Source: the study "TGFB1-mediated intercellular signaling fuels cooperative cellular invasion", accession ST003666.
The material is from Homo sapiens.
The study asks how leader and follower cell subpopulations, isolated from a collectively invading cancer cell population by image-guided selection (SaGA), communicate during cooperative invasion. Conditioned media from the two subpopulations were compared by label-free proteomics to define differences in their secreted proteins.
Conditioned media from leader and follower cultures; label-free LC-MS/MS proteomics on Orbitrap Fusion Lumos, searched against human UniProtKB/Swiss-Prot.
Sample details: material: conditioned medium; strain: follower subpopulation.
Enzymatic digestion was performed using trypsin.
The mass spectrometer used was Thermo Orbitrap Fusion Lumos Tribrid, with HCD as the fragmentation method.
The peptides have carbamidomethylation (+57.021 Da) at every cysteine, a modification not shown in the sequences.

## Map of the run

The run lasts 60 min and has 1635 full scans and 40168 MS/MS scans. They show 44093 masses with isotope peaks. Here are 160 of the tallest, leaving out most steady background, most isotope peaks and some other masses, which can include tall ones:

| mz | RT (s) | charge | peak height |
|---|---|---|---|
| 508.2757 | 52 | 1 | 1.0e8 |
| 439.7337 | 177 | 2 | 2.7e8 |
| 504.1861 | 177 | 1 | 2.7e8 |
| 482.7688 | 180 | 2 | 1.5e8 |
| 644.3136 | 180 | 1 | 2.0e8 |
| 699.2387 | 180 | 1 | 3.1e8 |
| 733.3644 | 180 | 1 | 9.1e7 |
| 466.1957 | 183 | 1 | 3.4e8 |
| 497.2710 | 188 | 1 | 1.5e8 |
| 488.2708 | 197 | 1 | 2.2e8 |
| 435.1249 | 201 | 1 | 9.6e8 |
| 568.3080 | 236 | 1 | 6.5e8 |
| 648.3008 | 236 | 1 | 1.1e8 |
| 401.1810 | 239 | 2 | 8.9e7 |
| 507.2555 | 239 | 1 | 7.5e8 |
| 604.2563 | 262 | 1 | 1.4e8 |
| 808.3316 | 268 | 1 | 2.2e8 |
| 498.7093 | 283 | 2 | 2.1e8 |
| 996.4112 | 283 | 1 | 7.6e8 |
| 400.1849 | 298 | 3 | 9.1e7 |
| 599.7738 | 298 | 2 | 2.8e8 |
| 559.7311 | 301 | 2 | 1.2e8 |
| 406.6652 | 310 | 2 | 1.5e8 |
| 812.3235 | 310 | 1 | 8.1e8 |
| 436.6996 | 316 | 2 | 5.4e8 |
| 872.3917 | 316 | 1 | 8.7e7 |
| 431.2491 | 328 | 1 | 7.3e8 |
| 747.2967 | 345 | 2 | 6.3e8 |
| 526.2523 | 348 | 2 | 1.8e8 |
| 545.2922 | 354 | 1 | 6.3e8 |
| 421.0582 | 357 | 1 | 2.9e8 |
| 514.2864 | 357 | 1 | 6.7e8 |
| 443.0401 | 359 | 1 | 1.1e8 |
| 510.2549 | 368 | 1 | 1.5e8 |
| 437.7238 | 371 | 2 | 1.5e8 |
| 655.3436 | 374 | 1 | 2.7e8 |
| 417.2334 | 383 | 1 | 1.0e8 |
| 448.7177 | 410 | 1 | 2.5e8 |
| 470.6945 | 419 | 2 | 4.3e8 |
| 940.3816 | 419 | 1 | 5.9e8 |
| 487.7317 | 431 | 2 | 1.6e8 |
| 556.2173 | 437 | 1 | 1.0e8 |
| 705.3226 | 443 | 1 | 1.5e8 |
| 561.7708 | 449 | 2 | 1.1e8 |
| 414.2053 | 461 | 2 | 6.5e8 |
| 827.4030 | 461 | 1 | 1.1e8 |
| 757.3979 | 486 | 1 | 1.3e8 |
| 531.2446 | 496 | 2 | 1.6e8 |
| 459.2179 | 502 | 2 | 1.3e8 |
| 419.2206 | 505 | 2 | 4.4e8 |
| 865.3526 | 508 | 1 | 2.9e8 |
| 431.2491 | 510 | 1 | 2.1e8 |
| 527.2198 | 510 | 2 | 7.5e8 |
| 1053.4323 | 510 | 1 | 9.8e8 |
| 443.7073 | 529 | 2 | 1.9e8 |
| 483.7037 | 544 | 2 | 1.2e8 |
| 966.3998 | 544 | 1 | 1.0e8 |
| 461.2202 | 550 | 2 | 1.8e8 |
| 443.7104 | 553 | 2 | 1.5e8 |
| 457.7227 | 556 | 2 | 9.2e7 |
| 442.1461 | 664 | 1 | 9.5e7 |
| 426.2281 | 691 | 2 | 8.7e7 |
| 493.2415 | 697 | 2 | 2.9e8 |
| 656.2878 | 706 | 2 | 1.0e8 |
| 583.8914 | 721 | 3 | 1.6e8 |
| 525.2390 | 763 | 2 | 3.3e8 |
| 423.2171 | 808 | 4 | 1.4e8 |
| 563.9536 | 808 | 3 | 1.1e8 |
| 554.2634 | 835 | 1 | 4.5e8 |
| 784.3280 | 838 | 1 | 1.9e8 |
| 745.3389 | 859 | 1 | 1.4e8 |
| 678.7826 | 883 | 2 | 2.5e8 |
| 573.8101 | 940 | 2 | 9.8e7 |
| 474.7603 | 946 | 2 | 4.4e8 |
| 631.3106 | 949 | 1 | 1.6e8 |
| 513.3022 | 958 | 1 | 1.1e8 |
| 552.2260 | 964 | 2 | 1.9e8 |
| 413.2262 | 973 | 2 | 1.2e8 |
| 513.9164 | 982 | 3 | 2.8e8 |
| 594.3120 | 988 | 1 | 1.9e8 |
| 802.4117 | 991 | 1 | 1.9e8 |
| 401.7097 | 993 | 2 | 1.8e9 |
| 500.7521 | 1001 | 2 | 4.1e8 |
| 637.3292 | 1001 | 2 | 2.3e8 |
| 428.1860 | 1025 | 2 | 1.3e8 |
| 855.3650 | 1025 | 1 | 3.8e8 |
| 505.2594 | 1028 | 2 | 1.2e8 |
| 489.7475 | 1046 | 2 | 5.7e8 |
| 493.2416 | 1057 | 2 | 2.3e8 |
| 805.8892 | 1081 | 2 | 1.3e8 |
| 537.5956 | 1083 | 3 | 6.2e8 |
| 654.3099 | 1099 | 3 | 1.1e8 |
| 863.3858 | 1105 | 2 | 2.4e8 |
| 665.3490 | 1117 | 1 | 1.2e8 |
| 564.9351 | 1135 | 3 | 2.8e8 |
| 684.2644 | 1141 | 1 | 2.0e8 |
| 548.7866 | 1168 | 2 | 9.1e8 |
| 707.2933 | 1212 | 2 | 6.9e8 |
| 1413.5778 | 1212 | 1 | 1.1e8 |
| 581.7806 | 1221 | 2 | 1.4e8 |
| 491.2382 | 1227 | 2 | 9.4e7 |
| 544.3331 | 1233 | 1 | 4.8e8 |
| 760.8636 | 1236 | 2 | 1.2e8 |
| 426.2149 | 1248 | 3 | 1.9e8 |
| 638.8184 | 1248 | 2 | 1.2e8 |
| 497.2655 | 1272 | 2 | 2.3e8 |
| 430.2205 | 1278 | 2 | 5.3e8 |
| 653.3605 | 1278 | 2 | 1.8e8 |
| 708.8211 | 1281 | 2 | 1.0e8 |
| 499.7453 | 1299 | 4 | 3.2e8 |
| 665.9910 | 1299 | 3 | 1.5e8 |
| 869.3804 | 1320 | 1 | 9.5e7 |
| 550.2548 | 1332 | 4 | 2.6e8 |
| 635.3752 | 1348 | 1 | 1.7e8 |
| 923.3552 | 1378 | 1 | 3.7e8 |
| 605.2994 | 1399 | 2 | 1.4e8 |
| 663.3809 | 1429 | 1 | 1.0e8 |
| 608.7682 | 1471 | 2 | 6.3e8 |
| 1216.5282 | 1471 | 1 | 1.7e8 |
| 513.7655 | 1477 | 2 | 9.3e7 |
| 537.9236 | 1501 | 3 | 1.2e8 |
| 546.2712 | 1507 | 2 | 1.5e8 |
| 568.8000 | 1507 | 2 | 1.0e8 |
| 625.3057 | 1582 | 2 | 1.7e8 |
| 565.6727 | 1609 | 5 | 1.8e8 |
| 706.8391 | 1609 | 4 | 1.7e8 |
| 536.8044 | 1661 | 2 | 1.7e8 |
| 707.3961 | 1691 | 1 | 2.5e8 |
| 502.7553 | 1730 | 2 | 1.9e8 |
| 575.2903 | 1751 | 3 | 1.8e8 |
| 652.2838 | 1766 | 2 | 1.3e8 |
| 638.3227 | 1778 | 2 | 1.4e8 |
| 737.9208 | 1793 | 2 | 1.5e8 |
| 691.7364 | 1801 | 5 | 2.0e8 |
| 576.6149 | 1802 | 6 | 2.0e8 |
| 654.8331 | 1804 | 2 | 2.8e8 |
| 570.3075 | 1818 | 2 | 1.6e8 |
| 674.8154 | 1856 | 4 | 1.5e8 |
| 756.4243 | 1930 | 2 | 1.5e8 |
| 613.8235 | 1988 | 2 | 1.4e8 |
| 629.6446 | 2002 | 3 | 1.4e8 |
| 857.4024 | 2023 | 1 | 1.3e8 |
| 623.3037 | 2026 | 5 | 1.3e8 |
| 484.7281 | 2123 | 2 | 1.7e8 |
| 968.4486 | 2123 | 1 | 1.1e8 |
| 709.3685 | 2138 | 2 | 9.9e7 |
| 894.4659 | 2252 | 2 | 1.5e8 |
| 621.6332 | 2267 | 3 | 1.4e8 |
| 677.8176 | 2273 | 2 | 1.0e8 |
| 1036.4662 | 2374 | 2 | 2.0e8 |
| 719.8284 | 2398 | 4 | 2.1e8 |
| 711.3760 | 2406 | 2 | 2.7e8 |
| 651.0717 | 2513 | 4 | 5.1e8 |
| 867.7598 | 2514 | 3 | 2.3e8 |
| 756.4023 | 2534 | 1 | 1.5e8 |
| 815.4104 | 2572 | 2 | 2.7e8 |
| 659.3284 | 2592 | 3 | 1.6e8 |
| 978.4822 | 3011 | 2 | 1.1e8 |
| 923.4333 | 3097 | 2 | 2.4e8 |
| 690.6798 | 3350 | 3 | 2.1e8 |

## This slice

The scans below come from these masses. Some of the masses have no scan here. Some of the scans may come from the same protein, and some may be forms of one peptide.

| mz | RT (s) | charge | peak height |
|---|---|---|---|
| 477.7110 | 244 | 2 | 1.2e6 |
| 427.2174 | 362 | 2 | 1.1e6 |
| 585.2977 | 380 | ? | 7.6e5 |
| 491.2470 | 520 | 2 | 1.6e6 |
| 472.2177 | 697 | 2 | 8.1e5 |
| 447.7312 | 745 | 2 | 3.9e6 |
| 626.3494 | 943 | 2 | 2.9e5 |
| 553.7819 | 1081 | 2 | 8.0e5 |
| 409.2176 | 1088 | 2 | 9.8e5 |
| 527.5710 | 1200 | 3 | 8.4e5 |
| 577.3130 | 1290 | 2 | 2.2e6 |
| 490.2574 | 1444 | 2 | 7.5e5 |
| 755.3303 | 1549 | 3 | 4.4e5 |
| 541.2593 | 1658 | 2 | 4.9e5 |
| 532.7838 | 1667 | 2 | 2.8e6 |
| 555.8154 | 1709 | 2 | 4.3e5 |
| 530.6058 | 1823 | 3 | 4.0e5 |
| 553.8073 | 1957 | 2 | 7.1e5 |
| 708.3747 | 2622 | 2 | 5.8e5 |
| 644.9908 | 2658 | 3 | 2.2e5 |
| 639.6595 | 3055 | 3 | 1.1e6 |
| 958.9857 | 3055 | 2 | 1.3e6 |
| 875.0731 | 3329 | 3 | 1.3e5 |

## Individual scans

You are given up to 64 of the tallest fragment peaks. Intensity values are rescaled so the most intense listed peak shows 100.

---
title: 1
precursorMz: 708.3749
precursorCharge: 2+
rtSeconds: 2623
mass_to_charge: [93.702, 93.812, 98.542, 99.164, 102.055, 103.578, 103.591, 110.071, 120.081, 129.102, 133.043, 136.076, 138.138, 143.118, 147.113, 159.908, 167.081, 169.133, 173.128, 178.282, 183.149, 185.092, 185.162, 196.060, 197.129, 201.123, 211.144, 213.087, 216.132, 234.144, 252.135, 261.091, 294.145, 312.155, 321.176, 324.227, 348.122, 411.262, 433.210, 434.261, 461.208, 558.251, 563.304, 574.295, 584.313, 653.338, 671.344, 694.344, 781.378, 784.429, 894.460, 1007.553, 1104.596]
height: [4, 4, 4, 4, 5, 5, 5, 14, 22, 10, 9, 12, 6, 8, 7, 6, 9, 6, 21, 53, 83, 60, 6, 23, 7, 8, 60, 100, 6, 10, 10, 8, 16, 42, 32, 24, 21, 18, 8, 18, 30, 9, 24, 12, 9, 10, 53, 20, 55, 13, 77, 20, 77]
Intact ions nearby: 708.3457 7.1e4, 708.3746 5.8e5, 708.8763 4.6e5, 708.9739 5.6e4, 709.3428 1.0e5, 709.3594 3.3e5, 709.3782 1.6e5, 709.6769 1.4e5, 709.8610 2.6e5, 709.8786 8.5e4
Top candidate: DPVPIISMEISSK (0.99)
Source protein: Semaphorin-3E (SEMA3E, O15041)
Peak labels:
102.055 → E immonium
129.102 → y1-H2O
147.113 → y1
169.133 → internal-PV-CO
173.128 → internal-IS-CO
183.149 → internal-PI-CO
185.092 → a2
197.129 → internal-PV
201.123 → internal-IS
211.144 → internal-PI
213.087 → b2
216.132 → y2-H2O
234.144 → y2
261.091 → internal-ME
294.145 → b3-H2O
312.155 → b3
321.176 → y3
324.227 → internal-PII
348.122 → internal-SME
411.262 → internal-PIIS
434.261 → y4
461.208 → internal-ISME
563.304 → y5
671.344 → internal-PIISME
694.344 → y6
781.378 → y7
894.460 → y8
1007.553 → y9
1104.596 → y10

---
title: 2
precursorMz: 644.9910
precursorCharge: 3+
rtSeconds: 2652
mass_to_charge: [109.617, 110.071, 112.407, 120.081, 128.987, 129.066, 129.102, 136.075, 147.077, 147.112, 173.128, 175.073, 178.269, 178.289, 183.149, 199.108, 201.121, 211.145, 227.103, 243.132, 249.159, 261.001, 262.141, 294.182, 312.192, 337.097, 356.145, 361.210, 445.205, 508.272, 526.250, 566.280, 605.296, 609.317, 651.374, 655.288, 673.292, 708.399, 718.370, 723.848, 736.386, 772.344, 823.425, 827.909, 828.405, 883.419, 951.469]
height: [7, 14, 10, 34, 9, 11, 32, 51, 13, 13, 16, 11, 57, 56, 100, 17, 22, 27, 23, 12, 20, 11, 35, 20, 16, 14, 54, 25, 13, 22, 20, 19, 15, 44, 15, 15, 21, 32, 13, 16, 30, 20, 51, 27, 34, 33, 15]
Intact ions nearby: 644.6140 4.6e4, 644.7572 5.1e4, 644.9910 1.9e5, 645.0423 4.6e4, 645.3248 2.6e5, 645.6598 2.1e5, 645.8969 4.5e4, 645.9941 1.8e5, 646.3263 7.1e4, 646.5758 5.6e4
Top candidate: PIPEELGM[+15.9949]VQDVTFVDK (0.99)
Source protein: Cochlin (COCH, O43405)
Peak labels:
120.081 → F immonium
129.102 → y1-H2O
147.112 → y1
173.128 → internal-VT-CO
183.149 → a2
199.108 → internal-PE-CO
201.121 → internal-VT
211.145 → b2
227.103 → internal-PE
243.132 → internal-EL
262.141 → y2
356.145 → internal-PEE
361.210 → y3
508.272 → y4
526.250 → internal-PEELG
566.280 → b5
609.317 → y5
708.399 → y6
718.370 → b7-H2O
736.386 → b7
823.425 → y7
883.419 → b8
951.469 → y8

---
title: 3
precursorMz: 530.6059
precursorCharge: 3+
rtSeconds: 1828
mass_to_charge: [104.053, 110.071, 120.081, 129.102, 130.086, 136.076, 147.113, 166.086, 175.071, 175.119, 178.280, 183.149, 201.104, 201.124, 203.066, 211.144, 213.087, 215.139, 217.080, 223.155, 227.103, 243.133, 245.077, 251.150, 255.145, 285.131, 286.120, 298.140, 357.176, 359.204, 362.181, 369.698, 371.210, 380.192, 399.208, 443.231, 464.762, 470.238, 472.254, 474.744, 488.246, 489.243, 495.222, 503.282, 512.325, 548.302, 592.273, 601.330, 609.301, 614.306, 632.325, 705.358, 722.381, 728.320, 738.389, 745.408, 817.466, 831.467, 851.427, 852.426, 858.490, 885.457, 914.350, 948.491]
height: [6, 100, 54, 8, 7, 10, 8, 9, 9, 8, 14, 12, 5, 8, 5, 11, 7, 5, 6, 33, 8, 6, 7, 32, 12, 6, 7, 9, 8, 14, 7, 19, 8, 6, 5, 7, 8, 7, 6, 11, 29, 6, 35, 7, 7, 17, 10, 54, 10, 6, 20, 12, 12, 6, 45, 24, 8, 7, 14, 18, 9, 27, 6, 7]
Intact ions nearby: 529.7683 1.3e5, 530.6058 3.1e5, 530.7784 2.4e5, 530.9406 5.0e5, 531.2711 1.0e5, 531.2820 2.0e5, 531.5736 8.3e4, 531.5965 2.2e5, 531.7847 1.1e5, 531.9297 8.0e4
Top candidate: HLEDPLFHLESPR (0.99)
Source protein: Semaphorin-3E (SEMA3E, O15041)
Peak labels:
110.071 → H immonium
120.081 → F immonium
175.119 → y1
183.149 → internal-PL-CO
211.144 → internal-PL
213.087 → internal-DP
215.139 → internal-LE-CO
217.080 → internal-ES
223.155 → a2
243.133 → internal-LE
245.077 → internal-ED
251.150 → b2
255.145 → y2-NH3
359.204 → y3
362.181 → b3-H2O
369.698 → y6(2+)
380.192 → b3
443.231 → y7(2+)
470.238 → y4-H2O
488.246 → y4
495.222 → b4
548.302 → y9(2+)
592.273 → b5
601.330 → y5
705.358 → b6
738.389 → y6
852.426 → b7
885.457 → y7

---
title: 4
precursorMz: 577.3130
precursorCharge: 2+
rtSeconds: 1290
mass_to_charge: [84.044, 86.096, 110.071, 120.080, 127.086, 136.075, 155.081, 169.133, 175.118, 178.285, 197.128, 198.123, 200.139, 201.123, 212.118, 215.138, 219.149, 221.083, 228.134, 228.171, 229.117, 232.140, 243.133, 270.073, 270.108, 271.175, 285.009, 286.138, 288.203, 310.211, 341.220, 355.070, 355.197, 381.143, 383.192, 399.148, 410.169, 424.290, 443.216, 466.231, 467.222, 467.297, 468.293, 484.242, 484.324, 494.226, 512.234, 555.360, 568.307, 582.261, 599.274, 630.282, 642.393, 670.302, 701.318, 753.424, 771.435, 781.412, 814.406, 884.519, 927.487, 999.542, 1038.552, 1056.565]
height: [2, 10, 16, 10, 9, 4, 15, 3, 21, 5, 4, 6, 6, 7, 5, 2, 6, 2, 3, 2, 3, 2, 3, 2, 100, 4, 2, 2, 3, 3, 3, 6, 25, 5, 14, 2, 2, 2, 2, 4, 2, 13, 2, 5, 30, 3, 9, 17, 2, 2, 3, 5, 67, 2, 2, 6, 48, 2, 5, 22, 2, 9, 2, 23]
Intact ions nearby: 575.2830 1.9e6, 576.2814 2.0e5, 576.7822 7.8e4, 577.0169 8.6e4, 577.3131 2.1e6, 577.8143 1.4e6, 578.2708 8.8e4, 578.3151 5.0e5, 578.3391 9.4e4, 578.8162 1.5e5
Top candidate: PGDLESAPVLR (0.99)
Source protein: Cation-independent mannose-6-phosphate receptor (IGF2R, P11717)
Peak labels:
84.044 → E-H2O immonium
86.096 → L/I immonium
127.086 → a2
155.081 → b2
169.133 → internal-PV-CO
175.118 → y1
197.128 → internal-PV
201.123 → internal-DL-CO
215.138 → internal-LE-CO
229.117 → internal-DL
243.133 → internal-LE
270.108 → b3
271.175 → y2-NH3
286.138 → internal-GDL
288.203 → y2
310.211 → internal-PVL
355.197 → a4
383.192 → b4
467.297 → y4-NH3
484.242 → a5
484.324 → y4
494.226 → b5-H2O
512.234 → b5
555.360 → y5
568.307 → prec-H2O(2+)
642.393 → y6
670.302 → b7
753.424 → y7-H2O
771.435 → y7
884.519 → y8
999.542 → y9
1038.552 → y10-H2O
1056.565 → y10

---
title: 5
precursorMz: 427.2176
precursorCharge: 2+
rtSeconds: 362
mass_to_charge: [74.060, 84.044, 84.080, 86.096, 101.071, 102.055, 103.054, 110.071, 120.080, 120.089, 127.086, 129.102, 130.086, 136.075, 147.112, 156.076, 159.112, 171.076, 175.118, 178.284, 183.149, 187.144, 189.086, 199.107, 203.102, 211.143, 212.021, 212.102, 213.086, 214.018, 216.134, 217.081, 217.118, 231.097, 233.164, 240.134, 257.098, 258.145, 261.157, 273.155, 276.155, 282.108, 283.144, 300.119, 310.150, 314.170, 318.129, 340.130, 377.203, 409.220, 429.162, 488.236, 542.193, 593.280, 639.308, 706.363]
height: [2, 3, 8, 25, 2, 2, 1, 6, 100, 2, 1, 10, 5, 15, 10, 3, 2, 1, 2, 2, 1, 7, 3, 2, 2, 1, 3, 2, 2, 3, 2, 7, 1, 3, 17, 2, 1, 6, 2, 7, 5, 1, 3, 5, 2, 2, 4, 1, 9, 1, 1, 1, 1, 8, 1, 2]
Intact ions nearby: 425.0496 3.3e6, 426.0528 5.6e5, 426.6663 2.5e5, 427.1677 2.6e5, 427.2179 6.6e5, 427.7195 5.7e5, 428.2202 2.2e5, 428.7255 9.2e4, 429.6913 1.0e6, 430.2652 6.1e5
Top candidate: FLSETEK (0.98)
Source protein: Ubiquitin carboxyl-terminal hydrolase isozyme L1 (UCHL1, P09936)
Peak labels:
74.060 → T immonium
84.044 → E-H2O immonium
84.080 → K-NH3 immonium
86.096 → L/I immonium
102.055 → E immonium
120.080 → F immonium
129.102 → y1-H2O
130.086 → y1-NH3
147.112 → y1
189.086 → internal-SE-CO
203.102 → internal-ET-CO
213.086 → internal-ET-H2O
217.081 → internal-SE
231.097 → internal-ET
233.164 → a2
258.145 → y2-H2O
261.157 → b2
276.155 → y2
300.119 → internal-SET-H2O
318.129 → internal-SET
377.203 → y3
488.236 → y4-H2O
593.280 → y5
706.363 → y6

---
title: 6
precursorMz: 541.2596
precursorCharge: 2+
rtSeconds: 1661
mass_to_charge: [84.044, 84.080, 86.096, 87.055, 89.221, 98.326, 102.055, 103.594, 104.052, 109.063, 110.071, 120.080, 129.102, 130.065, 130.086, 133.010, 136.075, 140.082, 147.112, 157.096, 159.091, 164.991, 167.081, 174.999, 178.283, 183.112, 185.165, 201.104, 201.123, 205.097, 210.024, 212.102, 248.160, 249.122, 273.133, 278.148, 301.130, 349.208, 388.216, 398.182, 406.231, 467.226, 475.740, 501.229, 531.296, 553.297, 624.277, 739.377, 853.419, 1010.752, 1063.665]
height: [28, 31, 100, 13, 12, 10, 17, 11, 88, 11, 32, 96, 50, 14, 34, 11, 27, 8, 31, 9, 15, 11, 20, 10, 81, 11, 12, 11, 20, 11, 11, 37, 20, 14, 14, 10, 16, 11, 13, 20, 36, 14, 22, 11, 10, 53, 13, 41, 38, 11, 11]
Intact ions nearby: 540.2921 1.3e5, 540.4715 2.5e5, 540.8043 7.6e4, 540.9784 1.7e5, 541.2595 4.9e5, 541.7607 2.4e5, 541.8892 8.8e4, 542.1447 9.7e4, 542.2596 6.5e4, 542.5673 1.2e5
Top candidate: MPNWFGTTK (0.99)
Source protein: Cochlin (COCH, O43405)
Peak labels:
84.080 → K-NH3 immonium
87.055 → N immonium
104.052 → M immonium
120.080 → F immonium
129.102 → y1-H2O
130.086 → y1-NH3
147.112 → y1
159.091 → W immonium
201.104 → a2
205.097 → internal-FG
212.102 → internal-PN
248.160 → y2
273.133 → internal-NW-CO
301.130 → internal-NW
349.208 → y3
388.216 → y4-H2O
398.182 → internal-PNW
406.231 → y4
467.226 → y8-NH3(2+)
475.740 → y8(2+)
553.297 → y5
739.377 → y6
853.419 → y7

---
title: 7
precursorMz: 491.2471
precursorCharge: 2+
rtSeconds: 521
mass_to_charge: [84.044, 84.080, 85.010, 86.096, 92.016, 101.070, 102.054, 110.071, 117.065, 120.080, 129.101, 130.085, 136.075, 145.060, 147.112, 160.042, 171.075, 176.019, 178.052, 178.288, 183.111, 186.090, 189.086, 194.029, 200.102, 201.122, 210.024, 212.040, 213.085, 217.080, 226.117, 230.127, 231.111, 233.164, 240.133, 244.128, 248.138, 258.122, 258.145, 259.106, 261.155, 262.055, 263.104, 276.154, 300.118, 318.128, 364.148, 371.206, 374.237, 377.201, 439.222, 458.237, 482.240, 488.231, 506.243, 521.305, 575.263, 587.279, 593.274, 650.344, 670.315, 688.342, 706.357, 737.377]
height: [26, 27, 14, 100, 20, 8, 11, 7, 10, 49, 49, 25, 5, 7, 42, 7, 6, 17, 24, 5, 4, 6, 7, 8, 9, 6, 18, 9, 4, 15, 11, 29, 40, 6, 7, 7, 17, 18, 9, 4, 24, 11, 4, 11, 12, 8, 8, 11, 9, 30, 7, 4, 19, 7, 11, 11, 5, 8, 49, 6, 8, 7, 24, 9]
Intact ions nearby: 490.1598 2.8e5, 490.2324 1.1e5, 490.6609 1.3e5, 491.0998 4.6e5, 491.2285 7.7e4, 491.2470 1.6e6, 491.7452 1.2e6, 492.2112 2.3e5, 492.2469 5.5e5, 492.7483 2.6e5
Compared with scan 5, the neutral mass is about 128.06 Da heavier. The peaks in common include scan 5's y1, y2, y3, y5 and y6.
Top candidate: QFLSETEK (0.99)
Source protein: Ubiquitin carboxyl-terminal hydrolase isozyme L1 (UCHL1, P09936)
Peak labels:
84.044 → E-H2O immonium
84.080 → K-NH3 immonium
86.096 → L/I immonium
101.070 → a1
102.054 → E immonium
120.080 → F immonium
129.101 → y1-H2O
130.085 → y1-NH3
147.112 → y1
183.111 → internal-LS-H2O
189.086 → internal-SE-CO
201.122 → internal-LS
217.080 → internal-SE
248.138 → a2
258.122 → b2-H2O
258.145 → y2-H2O
259.106 → b2-NH3
276.154 → y2
300.118 → internal-SET-H2O
318.128 → internal-SET
371.206 → b3-H2O
377.201 → y3
458.237 → b4-H2O
482.240 → prec-H2O(2+)
488.231 → y4-H2O
506.243 → y4
575.263 → y5-H2O
587.279 → b5-H2O
593.274 → y5
688.342 → y6-H2O
706.357 → y6

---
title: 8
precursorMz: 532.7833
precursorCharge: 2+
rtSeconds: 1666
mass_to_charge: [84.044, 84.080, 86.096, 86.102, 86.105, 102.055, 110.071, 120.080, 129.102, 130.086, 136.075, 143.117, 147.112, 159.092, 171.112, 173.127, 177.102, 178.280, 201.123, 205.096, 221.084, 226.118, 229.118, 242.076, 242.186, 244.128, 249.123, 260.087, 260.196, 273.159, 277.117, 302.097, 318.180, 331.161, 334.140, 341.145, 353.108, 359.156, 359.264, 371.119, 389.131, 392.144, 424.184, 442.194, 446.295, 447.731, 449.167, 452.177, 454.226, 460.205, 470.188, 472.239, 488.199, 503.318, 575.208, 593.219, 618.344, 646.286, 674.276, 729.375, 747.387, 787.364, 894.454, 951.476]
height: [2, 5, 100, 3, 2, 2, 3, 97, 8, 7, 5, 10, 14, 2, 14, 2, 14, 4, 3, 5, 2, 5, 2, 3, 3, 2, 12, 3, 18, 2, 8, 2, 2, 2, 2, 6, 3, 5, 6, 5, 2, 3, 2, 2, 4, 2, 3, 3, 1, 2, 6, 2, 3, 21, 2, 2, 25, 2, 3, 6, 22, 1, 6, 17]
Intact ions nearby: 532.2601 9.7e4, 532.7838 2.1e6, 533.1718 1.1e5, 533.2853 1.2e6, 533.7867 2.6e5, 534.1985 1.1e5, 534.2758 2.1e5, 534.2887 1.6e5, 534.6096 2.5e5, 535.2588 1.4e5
Top candidate: LGFEDGSVLK (0.99)
Source protein: Ubiquitin carboxyl-terminal hydrolase isozyme L1 (UCHL1, P09936)
Peak labels:
84.044 → E-H2O immonium
84.080 → K-NH3 immonium
86.096 → L/I immonium
102.055 → E immonium
120.080 → F immonium
129.102 → y1-H2O
130.086 → y1-NH3
143.117 → a2
147.112 → y1
171.112 → b2
177.102 → internal-GF-CO
205.096 → internal-GF
226.118 → internal-GSV-H2O
242.076 → internal-DGS-H2O
242.186 → y2-H2O
244.128 → internal-GSV
249.123 → internal-FE-CO
260.087 → internal-DGS
260.196 → y2
277.117 → internal-FE
302.097 → internal-EDG
318.180 → b3
334.140 → internal-GFE
359.156 → internal-DGSV
359.264 → y3
389.131 → internal-EDGS
392.144 → internal-FED
446.295 → y4
447.731 → y8(2+)
449.167 → internal-GFED
503.318 → y5
618.344 → y6
729.375 → y7-H2O
747.387 → y7
787.364 → b8-H2O
894.454 → y8
951.476 → y9

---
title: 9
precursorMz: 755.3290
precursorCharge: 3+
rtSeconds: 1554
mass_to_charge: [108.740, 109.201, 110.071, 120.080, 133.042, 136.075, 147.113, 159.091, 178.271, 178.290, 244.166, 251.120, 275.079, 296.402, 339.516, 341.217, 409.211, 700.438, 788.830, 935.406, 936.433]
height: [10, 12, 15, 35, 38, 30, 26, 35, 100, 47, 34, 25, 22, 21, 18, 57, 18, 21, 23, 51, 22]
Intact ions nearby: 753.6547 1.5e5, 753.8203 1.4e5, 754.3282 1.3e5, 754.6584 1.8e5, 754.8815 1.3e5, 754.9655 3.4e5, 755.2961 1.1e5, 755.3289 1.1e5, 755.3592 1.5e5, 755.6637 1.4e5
Top candidate: not identified

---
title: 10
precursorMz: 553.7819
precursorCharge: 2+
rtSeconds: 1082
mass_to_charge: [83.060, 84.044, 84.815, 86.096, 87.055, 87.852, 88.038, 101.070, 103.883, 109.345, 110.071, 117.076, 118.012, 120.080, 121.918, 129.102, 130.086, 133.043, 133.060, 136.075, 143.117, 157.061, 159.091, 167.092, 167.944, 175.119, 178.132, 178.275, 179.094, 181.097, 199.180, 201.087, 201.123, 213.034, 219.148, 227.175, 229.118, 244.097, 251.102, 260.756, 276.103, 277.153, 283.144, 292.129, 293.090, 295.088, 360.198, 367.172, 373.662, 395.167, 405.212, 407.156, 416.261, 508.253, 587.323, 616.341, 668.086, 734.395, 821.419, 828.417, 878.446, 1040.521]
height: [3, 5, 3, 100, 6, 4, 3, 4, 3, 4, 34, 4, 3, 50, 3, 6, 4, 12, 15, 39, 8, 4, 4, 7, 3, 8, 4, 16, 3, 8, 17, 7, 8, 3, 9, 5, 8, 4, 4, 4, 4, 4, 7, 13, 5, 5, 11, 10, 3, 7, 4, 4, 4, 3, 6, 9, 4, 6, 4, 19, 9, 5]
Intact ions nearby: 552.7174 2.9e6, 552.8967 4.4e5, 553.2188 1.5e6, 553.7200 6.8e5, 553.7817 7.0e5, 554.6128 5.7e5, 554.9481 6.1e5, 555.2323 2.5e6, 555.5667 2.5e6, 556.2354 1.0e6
Top candidate: IDGSFNIGQR (0.85)
Source protein: Cochlin (COCH, O43405)
Peak labels:
84.044 → Q-NH3 immonium
86.096 → L/I immonium
87.055 → N immonium
88.038 → D immonium
101.070 → Q immonium
120.080 → F immonium
175.119 → y1
201.123 → a2
229.118 → b2
292.129 → internal-GSF
360.198 → y3
407.156 → internal-DGSF
587.323 → y5
734.395 → y6
821.419 → y7
878.446 → y8

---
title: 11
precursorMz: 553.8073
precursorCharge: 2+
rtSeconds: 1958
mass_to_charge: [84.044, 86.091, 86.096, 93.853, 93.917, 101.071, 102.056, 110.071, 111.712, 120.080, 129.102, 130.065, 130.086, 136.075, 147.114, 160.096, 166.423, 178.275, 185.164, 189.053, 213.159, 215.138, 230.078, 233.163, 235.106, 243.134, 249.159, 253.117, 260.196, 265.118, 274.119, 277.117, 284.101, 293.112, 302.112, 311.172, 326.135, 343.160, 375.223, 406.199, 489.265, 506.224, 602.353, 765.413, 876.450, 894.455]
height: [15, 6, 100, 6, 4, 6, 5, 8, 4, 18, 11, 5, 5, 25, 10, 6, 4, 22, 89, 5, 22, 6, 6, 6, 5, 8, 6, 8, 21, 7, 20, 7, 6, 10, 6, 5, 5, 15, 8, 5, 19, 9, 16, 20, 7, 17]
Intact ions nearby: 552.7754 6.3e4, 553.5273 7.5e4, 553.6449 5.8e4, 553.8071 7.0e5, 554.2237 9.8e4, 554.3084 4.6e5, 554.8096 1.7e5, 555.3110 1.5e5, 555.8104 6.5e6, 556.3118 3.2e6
Top candidate: VLEYLNDLK (0.99)
Source protein: Multiple inositol polyphosphate phosphatase 1 (MINPP1, Q9UNW1)
Peak labels:
84.044 → E-H2O immonium
86.096 → L/I immonium
102.056 → E immonium
129.102 → y1-H2O
130.086 → y1-NH3
136.075 → Y immonium
147.114 → y1
185.164 → a2
213.159 → b2
215.138 → internal-LE-CO
230.078 → internal-ND
243.134 → internal-LE
260.196 → y2
265.118 → internal-EY-CO
293.112 → internal-EY
343.160 → internal-LND
375.223 → y3
406.199 → internal-LEY
489.265 → y4
506.224 → internal-YLND
602.353 → y5
765.413 → y6
876.450 → y7-H2O
894.455 → y7

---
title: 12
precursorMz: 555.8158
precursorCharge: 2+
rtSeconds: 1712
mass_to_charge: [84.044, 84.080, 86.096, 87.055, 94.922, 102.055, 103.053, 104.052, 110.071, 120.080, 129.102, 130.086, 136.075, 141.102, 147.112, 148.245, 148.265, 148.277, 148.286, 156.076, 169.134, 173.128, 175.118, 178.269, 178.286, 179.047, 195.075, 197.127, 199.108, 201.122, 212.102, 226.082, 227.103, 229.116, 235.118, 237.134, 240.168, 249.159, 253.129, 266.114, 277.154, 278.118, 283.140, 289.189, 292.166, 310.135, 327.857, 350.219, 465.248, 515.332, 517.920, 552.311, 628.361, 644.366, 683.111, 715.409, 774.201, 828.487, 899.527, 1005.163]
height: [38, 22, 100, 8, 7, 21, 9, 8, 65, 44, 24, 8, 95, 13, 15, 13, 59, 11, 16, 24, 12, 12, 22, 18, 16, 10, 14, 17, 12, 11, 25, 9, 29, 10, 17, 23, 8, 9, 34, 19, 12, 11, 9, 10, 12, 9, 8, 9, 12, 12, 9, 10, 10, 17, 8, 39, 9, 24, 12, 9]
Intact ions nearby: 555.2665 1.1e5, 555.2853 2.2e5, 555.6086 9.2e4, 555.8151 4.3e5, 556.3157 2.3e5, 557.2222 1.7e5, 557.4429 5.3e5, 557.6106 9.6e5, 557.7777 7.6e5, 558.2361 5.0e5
Top candidate: NPALAELNLR (0.99)
Source protein: Ribonuclease inhibitor (RNH1, P13489)
Peak labels:
84.044 → E-H2O immonium
86.096 → L/I immonium
87.055 → a1
102.055 → E immonium
175.118 → y1
195.075 → b2-NH3
212.102 → b2
266.114 → b3-NH3
283.140 → b3
515.332 → y4
644.366 → y5
715.409 → y6
828.487 → y7
899.527 → y8

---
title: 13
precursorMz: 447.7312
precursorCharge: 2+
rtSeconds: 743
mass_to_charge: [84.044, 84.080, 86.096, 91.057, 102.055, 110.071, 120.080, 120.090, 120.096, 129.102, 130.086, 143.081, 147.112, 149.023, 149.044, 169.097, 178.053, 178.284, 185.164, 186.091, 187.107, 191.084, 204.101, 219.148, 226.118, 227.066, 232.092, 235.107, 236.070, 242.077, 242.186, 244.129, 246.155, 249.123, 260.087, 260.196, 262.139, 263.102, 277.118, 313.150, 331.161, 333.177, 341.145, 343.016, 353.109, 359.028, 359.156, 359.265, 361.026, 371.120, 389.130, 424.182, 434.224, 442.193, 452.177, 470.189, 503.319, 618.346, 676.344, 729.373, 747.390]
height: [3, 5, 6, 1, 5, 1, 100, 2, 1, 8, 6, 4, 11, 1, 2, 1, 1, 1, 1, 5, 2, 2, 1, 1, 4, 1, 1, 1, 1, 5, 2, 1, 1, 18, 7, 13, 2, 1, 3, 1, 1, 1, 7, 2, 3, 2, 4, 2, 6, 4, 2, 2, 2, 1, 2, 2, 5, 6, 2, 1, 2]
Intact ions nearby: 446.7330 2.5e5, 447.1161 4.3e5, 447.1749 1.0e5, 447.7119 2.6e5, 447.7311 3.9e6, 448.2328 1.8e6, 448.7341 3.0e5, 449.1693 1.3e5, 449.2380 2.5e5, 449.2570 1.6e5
Compared with scan 8, this peptide measures about 170.10 Da lighter. Shared peaks include that scan's y1, y2, y3, y5, y6 and y7.
Top candidate: FEDGSVLK (0.99)
Source protein: Ubiquitin carboxyl-terminal hydrolase isozyme L1 (UCHL1, P09936)
Peak labels:
84.044 → E-H2O immonium
84.080 → K-NH3 immonium
86.096 → L/I immonium
102.055 → E immonium
120.080 → F immonium
129.102 → y1-H2O
130.086 → y1-NH3
147.112 → y1
169.097 → internal-SV-H2O
187.107 → internal-SV
226.118 → internal-GSV-H2O
242.077 → internal-DGS-H2O
242.186 → y2-H2O
244.129 → internal-GSV
249.123 → a2
260.087 → internal-DGS
260.196 → y2
277.118 → b2
359.156 → internal-DGSV
359.265 → y3
389.130 → internal-EDGS
503.319 → y5
618.346 → y6
729.373 → y7-H2O
747.390 → y7

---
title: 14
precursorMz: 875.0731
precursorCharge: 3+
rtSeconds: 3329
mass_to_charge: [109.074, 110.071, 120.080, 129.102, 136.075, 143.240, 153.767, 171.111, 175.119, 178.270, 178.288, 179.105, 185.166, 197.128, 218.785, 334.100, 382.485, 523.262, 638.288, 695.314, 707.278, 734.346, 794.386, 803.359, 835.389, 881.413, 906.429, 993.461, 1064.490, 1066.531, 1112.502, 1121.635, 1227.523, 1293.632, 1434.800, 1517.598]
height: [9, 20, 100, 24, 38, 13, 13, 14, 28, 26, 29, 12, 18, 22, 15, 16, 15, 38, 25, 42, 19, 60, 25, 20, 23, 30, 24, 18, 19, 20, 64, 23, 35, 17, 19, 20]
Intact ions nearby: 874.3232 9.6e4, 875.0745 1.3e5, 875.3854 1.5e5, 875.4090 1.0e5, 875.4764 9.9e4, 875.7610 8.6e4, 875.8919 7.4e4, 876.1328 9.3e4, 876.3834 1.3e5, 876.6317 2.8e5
Top candidate: TCYNSVNIAFLIDGSSSVGDSNFR (0.90)
Source protein: Cochlin (COCH, O43405)
Peak labels:
120.080 → F immonium
136.075 → Y immonium
175.119 → y1
523.262 → y4
638.288 → y5
695.314 → y6
707.278 → b6-H2O
794.386 → y7
881.413 → y8
1112.502 → y11
1227.523 → y12

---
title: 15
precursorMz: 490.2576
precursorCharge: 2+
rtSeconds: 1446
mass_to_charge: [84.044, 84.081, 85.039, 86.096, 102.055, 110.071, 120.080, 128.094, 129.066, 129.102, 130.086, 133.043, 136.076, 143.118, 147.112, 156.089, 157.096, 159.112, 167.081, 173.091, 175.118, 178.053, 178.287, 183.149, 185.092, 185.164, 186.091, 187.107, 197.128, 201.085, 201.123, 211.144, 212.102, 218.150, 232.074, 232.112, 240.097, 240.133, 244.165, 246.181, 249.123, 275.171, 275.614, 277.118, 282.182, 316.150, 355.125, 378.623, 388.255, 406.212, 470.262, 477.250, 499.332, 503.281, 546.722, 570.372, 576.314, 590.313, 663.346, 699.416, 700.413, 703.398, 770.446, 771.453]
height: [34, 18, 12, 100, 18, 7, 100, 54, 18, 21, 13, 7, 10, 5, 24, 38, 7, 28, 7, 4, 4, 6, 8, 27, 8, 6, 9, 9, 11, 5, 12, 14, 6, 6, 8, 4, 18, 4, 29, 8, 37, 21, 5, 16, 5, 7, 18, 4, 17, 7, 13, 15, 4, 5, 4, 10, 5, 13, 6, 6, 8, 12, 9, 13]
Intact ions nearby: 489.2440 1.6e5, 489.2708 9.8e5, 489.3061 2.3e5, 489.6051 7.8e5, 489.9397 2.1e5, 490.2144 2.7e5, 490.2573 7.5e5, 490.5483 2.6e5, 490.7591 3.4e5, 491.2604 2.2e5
Top candidate: FEISDIGAK (0.99)
Source protein: Cochlin (COCH, O43405)
Peak labels:
84.044 → E-H2O immonium
84.081 → K-NH3 immonium
86.096 → L/I immonium
102.055 → E immonium
120.080 → F immonium
129.102 → y1-H2O
130.086 → y1-NH3
147.112 → y1
201.123 → y2-NH3
218.150 → y2
249.123 → a2
275.171 → y3
277.118 → b2
316.150 → internal-ISD
388.255 → y4
503.281 → y5
590.313 → y6
703.398 → y7

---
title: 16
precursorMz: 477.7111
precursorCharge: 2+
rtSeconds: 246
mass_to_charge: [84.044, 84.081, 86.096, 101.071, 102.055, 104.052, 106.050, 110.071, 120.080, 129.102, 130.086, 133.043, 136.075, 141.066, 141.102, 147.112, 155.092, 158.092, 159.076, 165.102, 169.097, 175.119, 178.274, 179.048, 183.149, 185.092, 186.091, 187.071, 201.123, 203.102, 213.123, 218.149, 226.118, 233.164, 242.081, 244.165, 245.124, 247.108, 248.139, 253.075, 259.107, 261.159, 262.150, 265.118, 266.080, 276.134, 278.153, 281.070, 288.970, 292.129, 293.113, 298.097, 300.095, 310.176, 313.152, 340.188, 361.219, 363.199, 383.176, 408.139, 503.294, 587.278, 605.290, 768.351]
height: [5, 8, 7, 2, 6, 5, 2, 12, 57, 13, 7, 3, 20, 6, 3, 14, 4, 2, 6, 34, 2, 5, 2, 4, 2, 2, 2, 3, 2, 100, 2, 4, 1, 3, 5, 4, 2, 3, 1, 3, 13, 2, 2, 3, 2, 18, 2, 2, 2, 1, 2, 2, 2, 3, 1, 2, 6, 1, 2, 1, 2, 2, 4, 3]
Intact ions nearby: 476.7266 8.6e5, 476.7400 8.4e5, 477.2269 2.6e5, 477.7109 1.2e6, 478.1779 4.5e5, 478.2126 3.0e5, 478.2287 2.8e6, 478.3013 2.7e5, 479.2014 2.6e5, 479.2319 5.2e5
Top candidate: GEYEDVSR (0.80)
Source protein: Tubulin-folding cofactor B (TBCB, Q99426), if the peptide is right
Peak labels:
84.044 → E-H2O immonium
102.055 → E immonium
136.075 → Y immonium
158.092 → y1-NH3
159.076 → a2
175.119 → y1
187.071 → b2
245.124 → y2-NH3
262.150 → y2
361.219 → y3
587.278 → y5-H2O
605.290 → y5
768.351 → y6

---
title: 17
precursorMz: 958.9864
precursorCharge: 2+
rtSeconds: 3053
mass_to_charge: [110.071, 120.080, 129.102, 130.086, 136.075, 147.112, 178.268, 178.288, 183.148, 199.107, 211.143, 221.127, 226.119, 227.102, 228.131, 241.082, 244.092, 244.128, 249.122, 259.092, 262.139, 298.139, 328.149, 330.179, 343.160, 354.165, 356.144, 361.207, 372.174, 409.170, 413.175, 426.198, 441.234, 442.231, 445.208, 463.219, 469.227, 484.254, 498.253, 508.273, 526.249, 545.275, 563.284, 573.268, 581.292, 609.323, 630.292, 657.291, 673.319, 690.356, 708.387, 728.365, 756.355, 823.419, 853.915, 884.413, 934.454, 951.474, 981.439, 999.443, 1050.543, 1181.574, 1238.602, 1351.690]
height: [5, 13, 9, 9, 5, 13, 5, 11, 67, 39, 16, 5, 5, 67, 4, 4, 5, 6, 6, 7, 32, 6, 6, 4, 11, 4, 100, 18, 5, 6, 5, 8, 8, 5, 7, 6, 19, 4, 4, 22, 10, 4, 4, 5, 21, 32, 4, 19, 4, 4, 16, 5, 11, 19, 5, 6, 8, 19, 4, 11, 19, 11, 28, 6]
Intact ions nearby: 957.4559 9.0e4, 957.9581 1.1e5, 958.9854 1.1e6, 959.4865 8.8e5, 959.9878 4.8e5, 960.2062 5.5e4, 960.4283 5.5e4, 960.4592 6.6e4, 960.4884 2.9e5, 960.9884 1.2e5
Compared with scan 2, this peptide measures about 15.99 Da lighter. The peaks in common include scan 2's y1, y2, y3, y4, y5, y6, y7 and y8.
Top candidate: PIPEELGMVQDVTFVDK (0.98)
Source protein: Cochlin (COCH, O43405)
Peak labels:
120.080 → F immonium
129.102 → y1-H2O
130.086 → y1-NH3
147.112 → y1
183.148 → a2
199.107 → internal-PE-CO
211.143 → b2
221.127 → internal-TF-CO
227.102 → internal-PE
228.131 → internal-VQ
241.082 → internal-EE-H2O
244.092 → internal-QD
244.128 → y2-H2O
249.122 → internal-TF
259.092 → internal-EE
262.139 → y2
343.160 → internal-VQD
354.165 → internal-EEL-H2O
356.144 → internal-PEE
361.207 → y3
372.174 → internal-EEL
442.231 → internal-VQDV
463.219 → internal-DVTF
469.227 → internal-IPEE
508.273 → y4
526.249 → internal-PEELG
609.323 → y5
657.291 → internal-PEELGM
708.387 → y6
823.419 → y7
853.915 → y15(2+)
934.454 → y8-NH3
951.474 → y8
1050.543 → y9
1181.574 → y10
1238.602 → y11
1351.690 → y12

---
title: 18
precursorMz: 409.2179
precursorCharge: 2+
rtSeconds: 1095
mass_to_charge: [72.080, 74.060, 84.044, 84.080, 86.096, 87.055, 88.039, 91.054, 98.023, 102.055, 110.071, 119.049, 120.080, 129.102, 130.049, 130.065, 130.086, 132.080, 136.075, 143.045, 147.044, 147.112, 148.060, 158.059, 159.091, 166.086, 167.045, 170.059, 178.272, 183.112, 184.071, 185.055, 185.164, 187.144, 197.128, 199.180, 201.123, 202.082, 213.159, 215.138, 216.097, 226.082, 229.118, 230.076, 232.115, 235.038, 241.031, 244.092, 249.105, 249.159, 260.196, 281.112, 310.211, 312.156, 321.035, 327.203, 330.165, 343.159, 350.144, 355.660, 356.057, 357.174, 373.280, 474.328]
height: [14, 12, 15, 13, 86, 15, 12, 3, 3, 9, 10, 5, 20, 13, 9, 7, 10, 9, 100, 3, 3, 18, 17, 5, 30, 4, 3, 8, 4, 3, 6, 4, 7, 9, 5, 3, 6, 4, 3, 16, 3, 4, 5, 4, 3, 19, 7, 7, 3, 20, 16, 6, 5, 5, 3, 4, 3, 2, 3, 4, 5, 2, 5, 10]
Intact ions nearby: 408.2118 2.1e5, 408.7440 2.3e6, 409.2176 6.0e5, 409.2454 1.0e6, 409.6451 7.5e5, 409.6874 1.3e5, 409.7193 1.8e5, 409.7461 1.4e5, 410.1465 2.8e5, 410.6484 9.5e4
Top candidate: no reliable match

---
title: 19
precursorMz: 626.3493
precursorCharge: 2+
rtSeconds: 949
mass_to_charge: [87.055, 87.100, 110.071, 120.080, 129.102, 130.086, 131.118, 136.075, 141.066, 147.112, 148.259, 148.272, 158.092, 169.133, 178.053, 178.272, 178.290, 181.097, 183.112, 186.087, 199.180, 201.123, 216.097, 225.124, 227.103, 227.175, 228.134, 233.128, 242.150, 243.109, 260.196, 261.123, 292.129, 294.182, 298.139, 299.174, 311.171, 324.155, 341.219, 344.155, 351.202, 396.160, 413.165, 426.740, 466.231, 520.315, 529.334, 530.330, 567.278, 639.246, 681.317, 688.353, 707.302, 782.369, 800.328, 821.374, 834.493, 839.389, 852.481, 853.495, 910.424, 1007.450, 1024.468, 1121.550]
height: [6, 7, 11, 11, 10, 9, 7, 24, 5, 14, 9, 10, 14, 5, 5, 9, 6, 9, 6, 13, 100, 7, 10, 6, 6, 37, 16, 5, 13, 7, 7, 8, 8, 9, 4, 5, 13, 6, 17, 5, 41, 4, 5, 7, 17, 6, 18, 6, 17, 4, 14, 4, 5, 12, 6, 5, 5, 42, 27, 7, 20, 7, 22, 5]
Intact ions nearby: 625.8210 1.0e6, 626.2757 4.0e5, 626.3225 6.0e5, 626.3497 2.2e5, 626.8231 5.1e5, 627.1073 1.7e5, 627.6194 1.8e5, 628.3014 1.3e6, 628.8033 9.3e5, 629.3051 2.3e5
Top candidate: IQSAPPEPATLK (0.85)
Source protein: Calpastatin (CAST, P20810)
Peak labels:
129.102 → y1-H2O
130.086 → y1-NH3
147.112 → y1
225.124 → b2-NH3
242.150 → b2
260.196 → y2
311.171 → b3-H2O
426.740 → y8(2+)
529.334 → y5
852.481 → y8

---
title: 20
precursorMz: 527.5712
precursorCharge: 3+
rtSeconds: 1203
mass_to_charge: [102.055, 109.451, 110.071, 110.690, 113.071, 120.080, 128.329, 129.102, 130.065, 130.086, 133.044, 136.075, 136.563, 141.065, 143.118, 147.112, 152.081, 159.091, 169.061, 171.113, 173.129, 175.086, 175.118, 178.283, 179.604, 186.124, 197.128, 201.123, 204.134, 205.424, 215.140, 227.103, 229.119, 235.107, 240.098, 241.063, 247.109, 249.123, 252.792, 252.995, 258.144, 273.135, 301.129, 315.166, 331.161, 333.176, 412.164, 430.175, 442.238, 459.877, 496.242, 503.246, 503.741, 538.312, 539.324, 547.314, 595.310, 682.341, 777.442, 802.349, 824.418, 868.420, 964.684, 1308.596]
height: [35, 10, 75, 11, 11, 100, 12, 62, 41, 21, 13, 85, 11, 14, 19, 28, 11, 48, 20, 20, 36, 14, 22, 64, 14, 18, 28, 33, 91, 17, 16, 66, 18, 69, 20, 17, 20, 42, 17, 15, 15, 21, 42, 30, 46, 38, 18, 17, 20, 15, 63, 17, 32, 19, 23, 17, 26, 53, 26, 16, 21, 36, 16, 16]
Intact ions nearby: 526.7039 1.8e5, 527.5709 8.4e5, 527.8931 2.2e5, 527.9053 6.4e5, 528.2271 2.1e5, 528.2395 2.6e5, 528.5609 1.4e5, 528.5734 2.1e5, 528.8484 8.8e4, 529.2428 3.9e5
Top candidate: EGPEYHWSVYEGK (0.99)
Source protein: Semaphorin-3E (SEMA3E, O15041)
Peak labels:
102.055 → a1
110.071 → H immonium
129.102 → y1-H2O
130.086 → y1-NH3
136.075 → Y immonium
147.112 → y1
159.091 → W immonium
169.061 → b2-H2O
186.124 → y2-H2O
204.134 → y2
315.166 → y3-H2O
333.176 → y3
412.164 → internal-EYH-H2O
430.175 → internal-EYH
496.242 → y4
503.246 → y8(2+)
595.310 → y5
682.341 → y6
868.420 → y7

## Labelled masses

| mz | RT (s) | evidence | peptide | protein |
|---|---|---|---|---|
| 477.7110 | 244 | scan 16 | GEYEDVSR (uncertain) | TBCB, if the peptide is right |
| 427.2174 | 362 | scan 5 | FLSETEK | UCHL1 |
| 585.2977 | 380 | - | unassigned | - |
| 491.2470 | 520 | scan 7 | QFLSETEK | UCHL1 |
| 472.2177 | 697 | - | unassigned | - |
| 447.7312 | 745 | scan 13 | FEDGSVLK | UCHL1 |
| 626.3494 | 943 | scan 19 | IQSAPPEPATLK | CAST |
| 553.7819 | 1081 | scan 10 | IDGSFNIGQR | COCH |
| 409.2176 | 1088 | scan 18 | unassigned | - |
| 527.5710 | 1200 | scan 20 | EGPEYHWSVYEGK | SEMA3E |
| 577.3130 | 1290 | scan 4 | PGDLESAPVLR | IGF2R |
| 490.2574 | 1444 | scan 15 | FEISDIGAK | COCH |
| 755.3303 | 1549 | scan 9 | unassigned | - |
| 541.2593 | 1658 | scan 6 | MPNWFGTTK | COCH |
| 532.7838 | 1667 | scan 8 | LGFEDGSVLK | UCHL1 |
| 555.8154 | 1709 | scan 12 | NPALAELNLR | RNH1 |
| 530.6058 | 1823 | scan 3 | HLEDPLFHLESPR | SEMA3E |
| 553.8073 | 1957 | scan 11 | VLEYLNDLK | MINPP1 |
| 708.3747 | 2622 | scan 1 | DPVPIISMEISSK | SEMA3E |
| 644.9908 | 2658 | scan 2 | PIPEELGM[+15.9949]VQDVTFVDK | COCH |
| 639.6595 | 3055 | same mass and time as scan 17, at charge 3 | PIPEELGMVQDVTFVDK | COCH |
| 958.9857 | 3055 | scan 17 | PIPEELGMVQDVTFVDK | COCH |
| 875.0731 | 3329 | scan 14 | TCYNSVNIAFLIDGSSSVGDSNFR | COCH |

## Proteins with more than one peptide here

- Scans 1, 3 and 20: 3 peptides of Semaphorin-3E (SEMA3E, O15041). These scans cover residues 150-162, 361-373 and 487-499 of its 775 residues.
- Scans 2, 6, 10, 14, 15 and 17: 5 peptides of Cochlin (COCH, O43405). These scans cover residues 170-179, 304-320, 333-341, 361-384 and 397-405 of its 550 residues.
- Scans 5, 7, 8 and 13: 4 peptides of Ubiquitin carboxyl-terminal hydrolase isozyme L1 (UCHL1, P09936). These scans cover residues 106-123 of its 223 residues.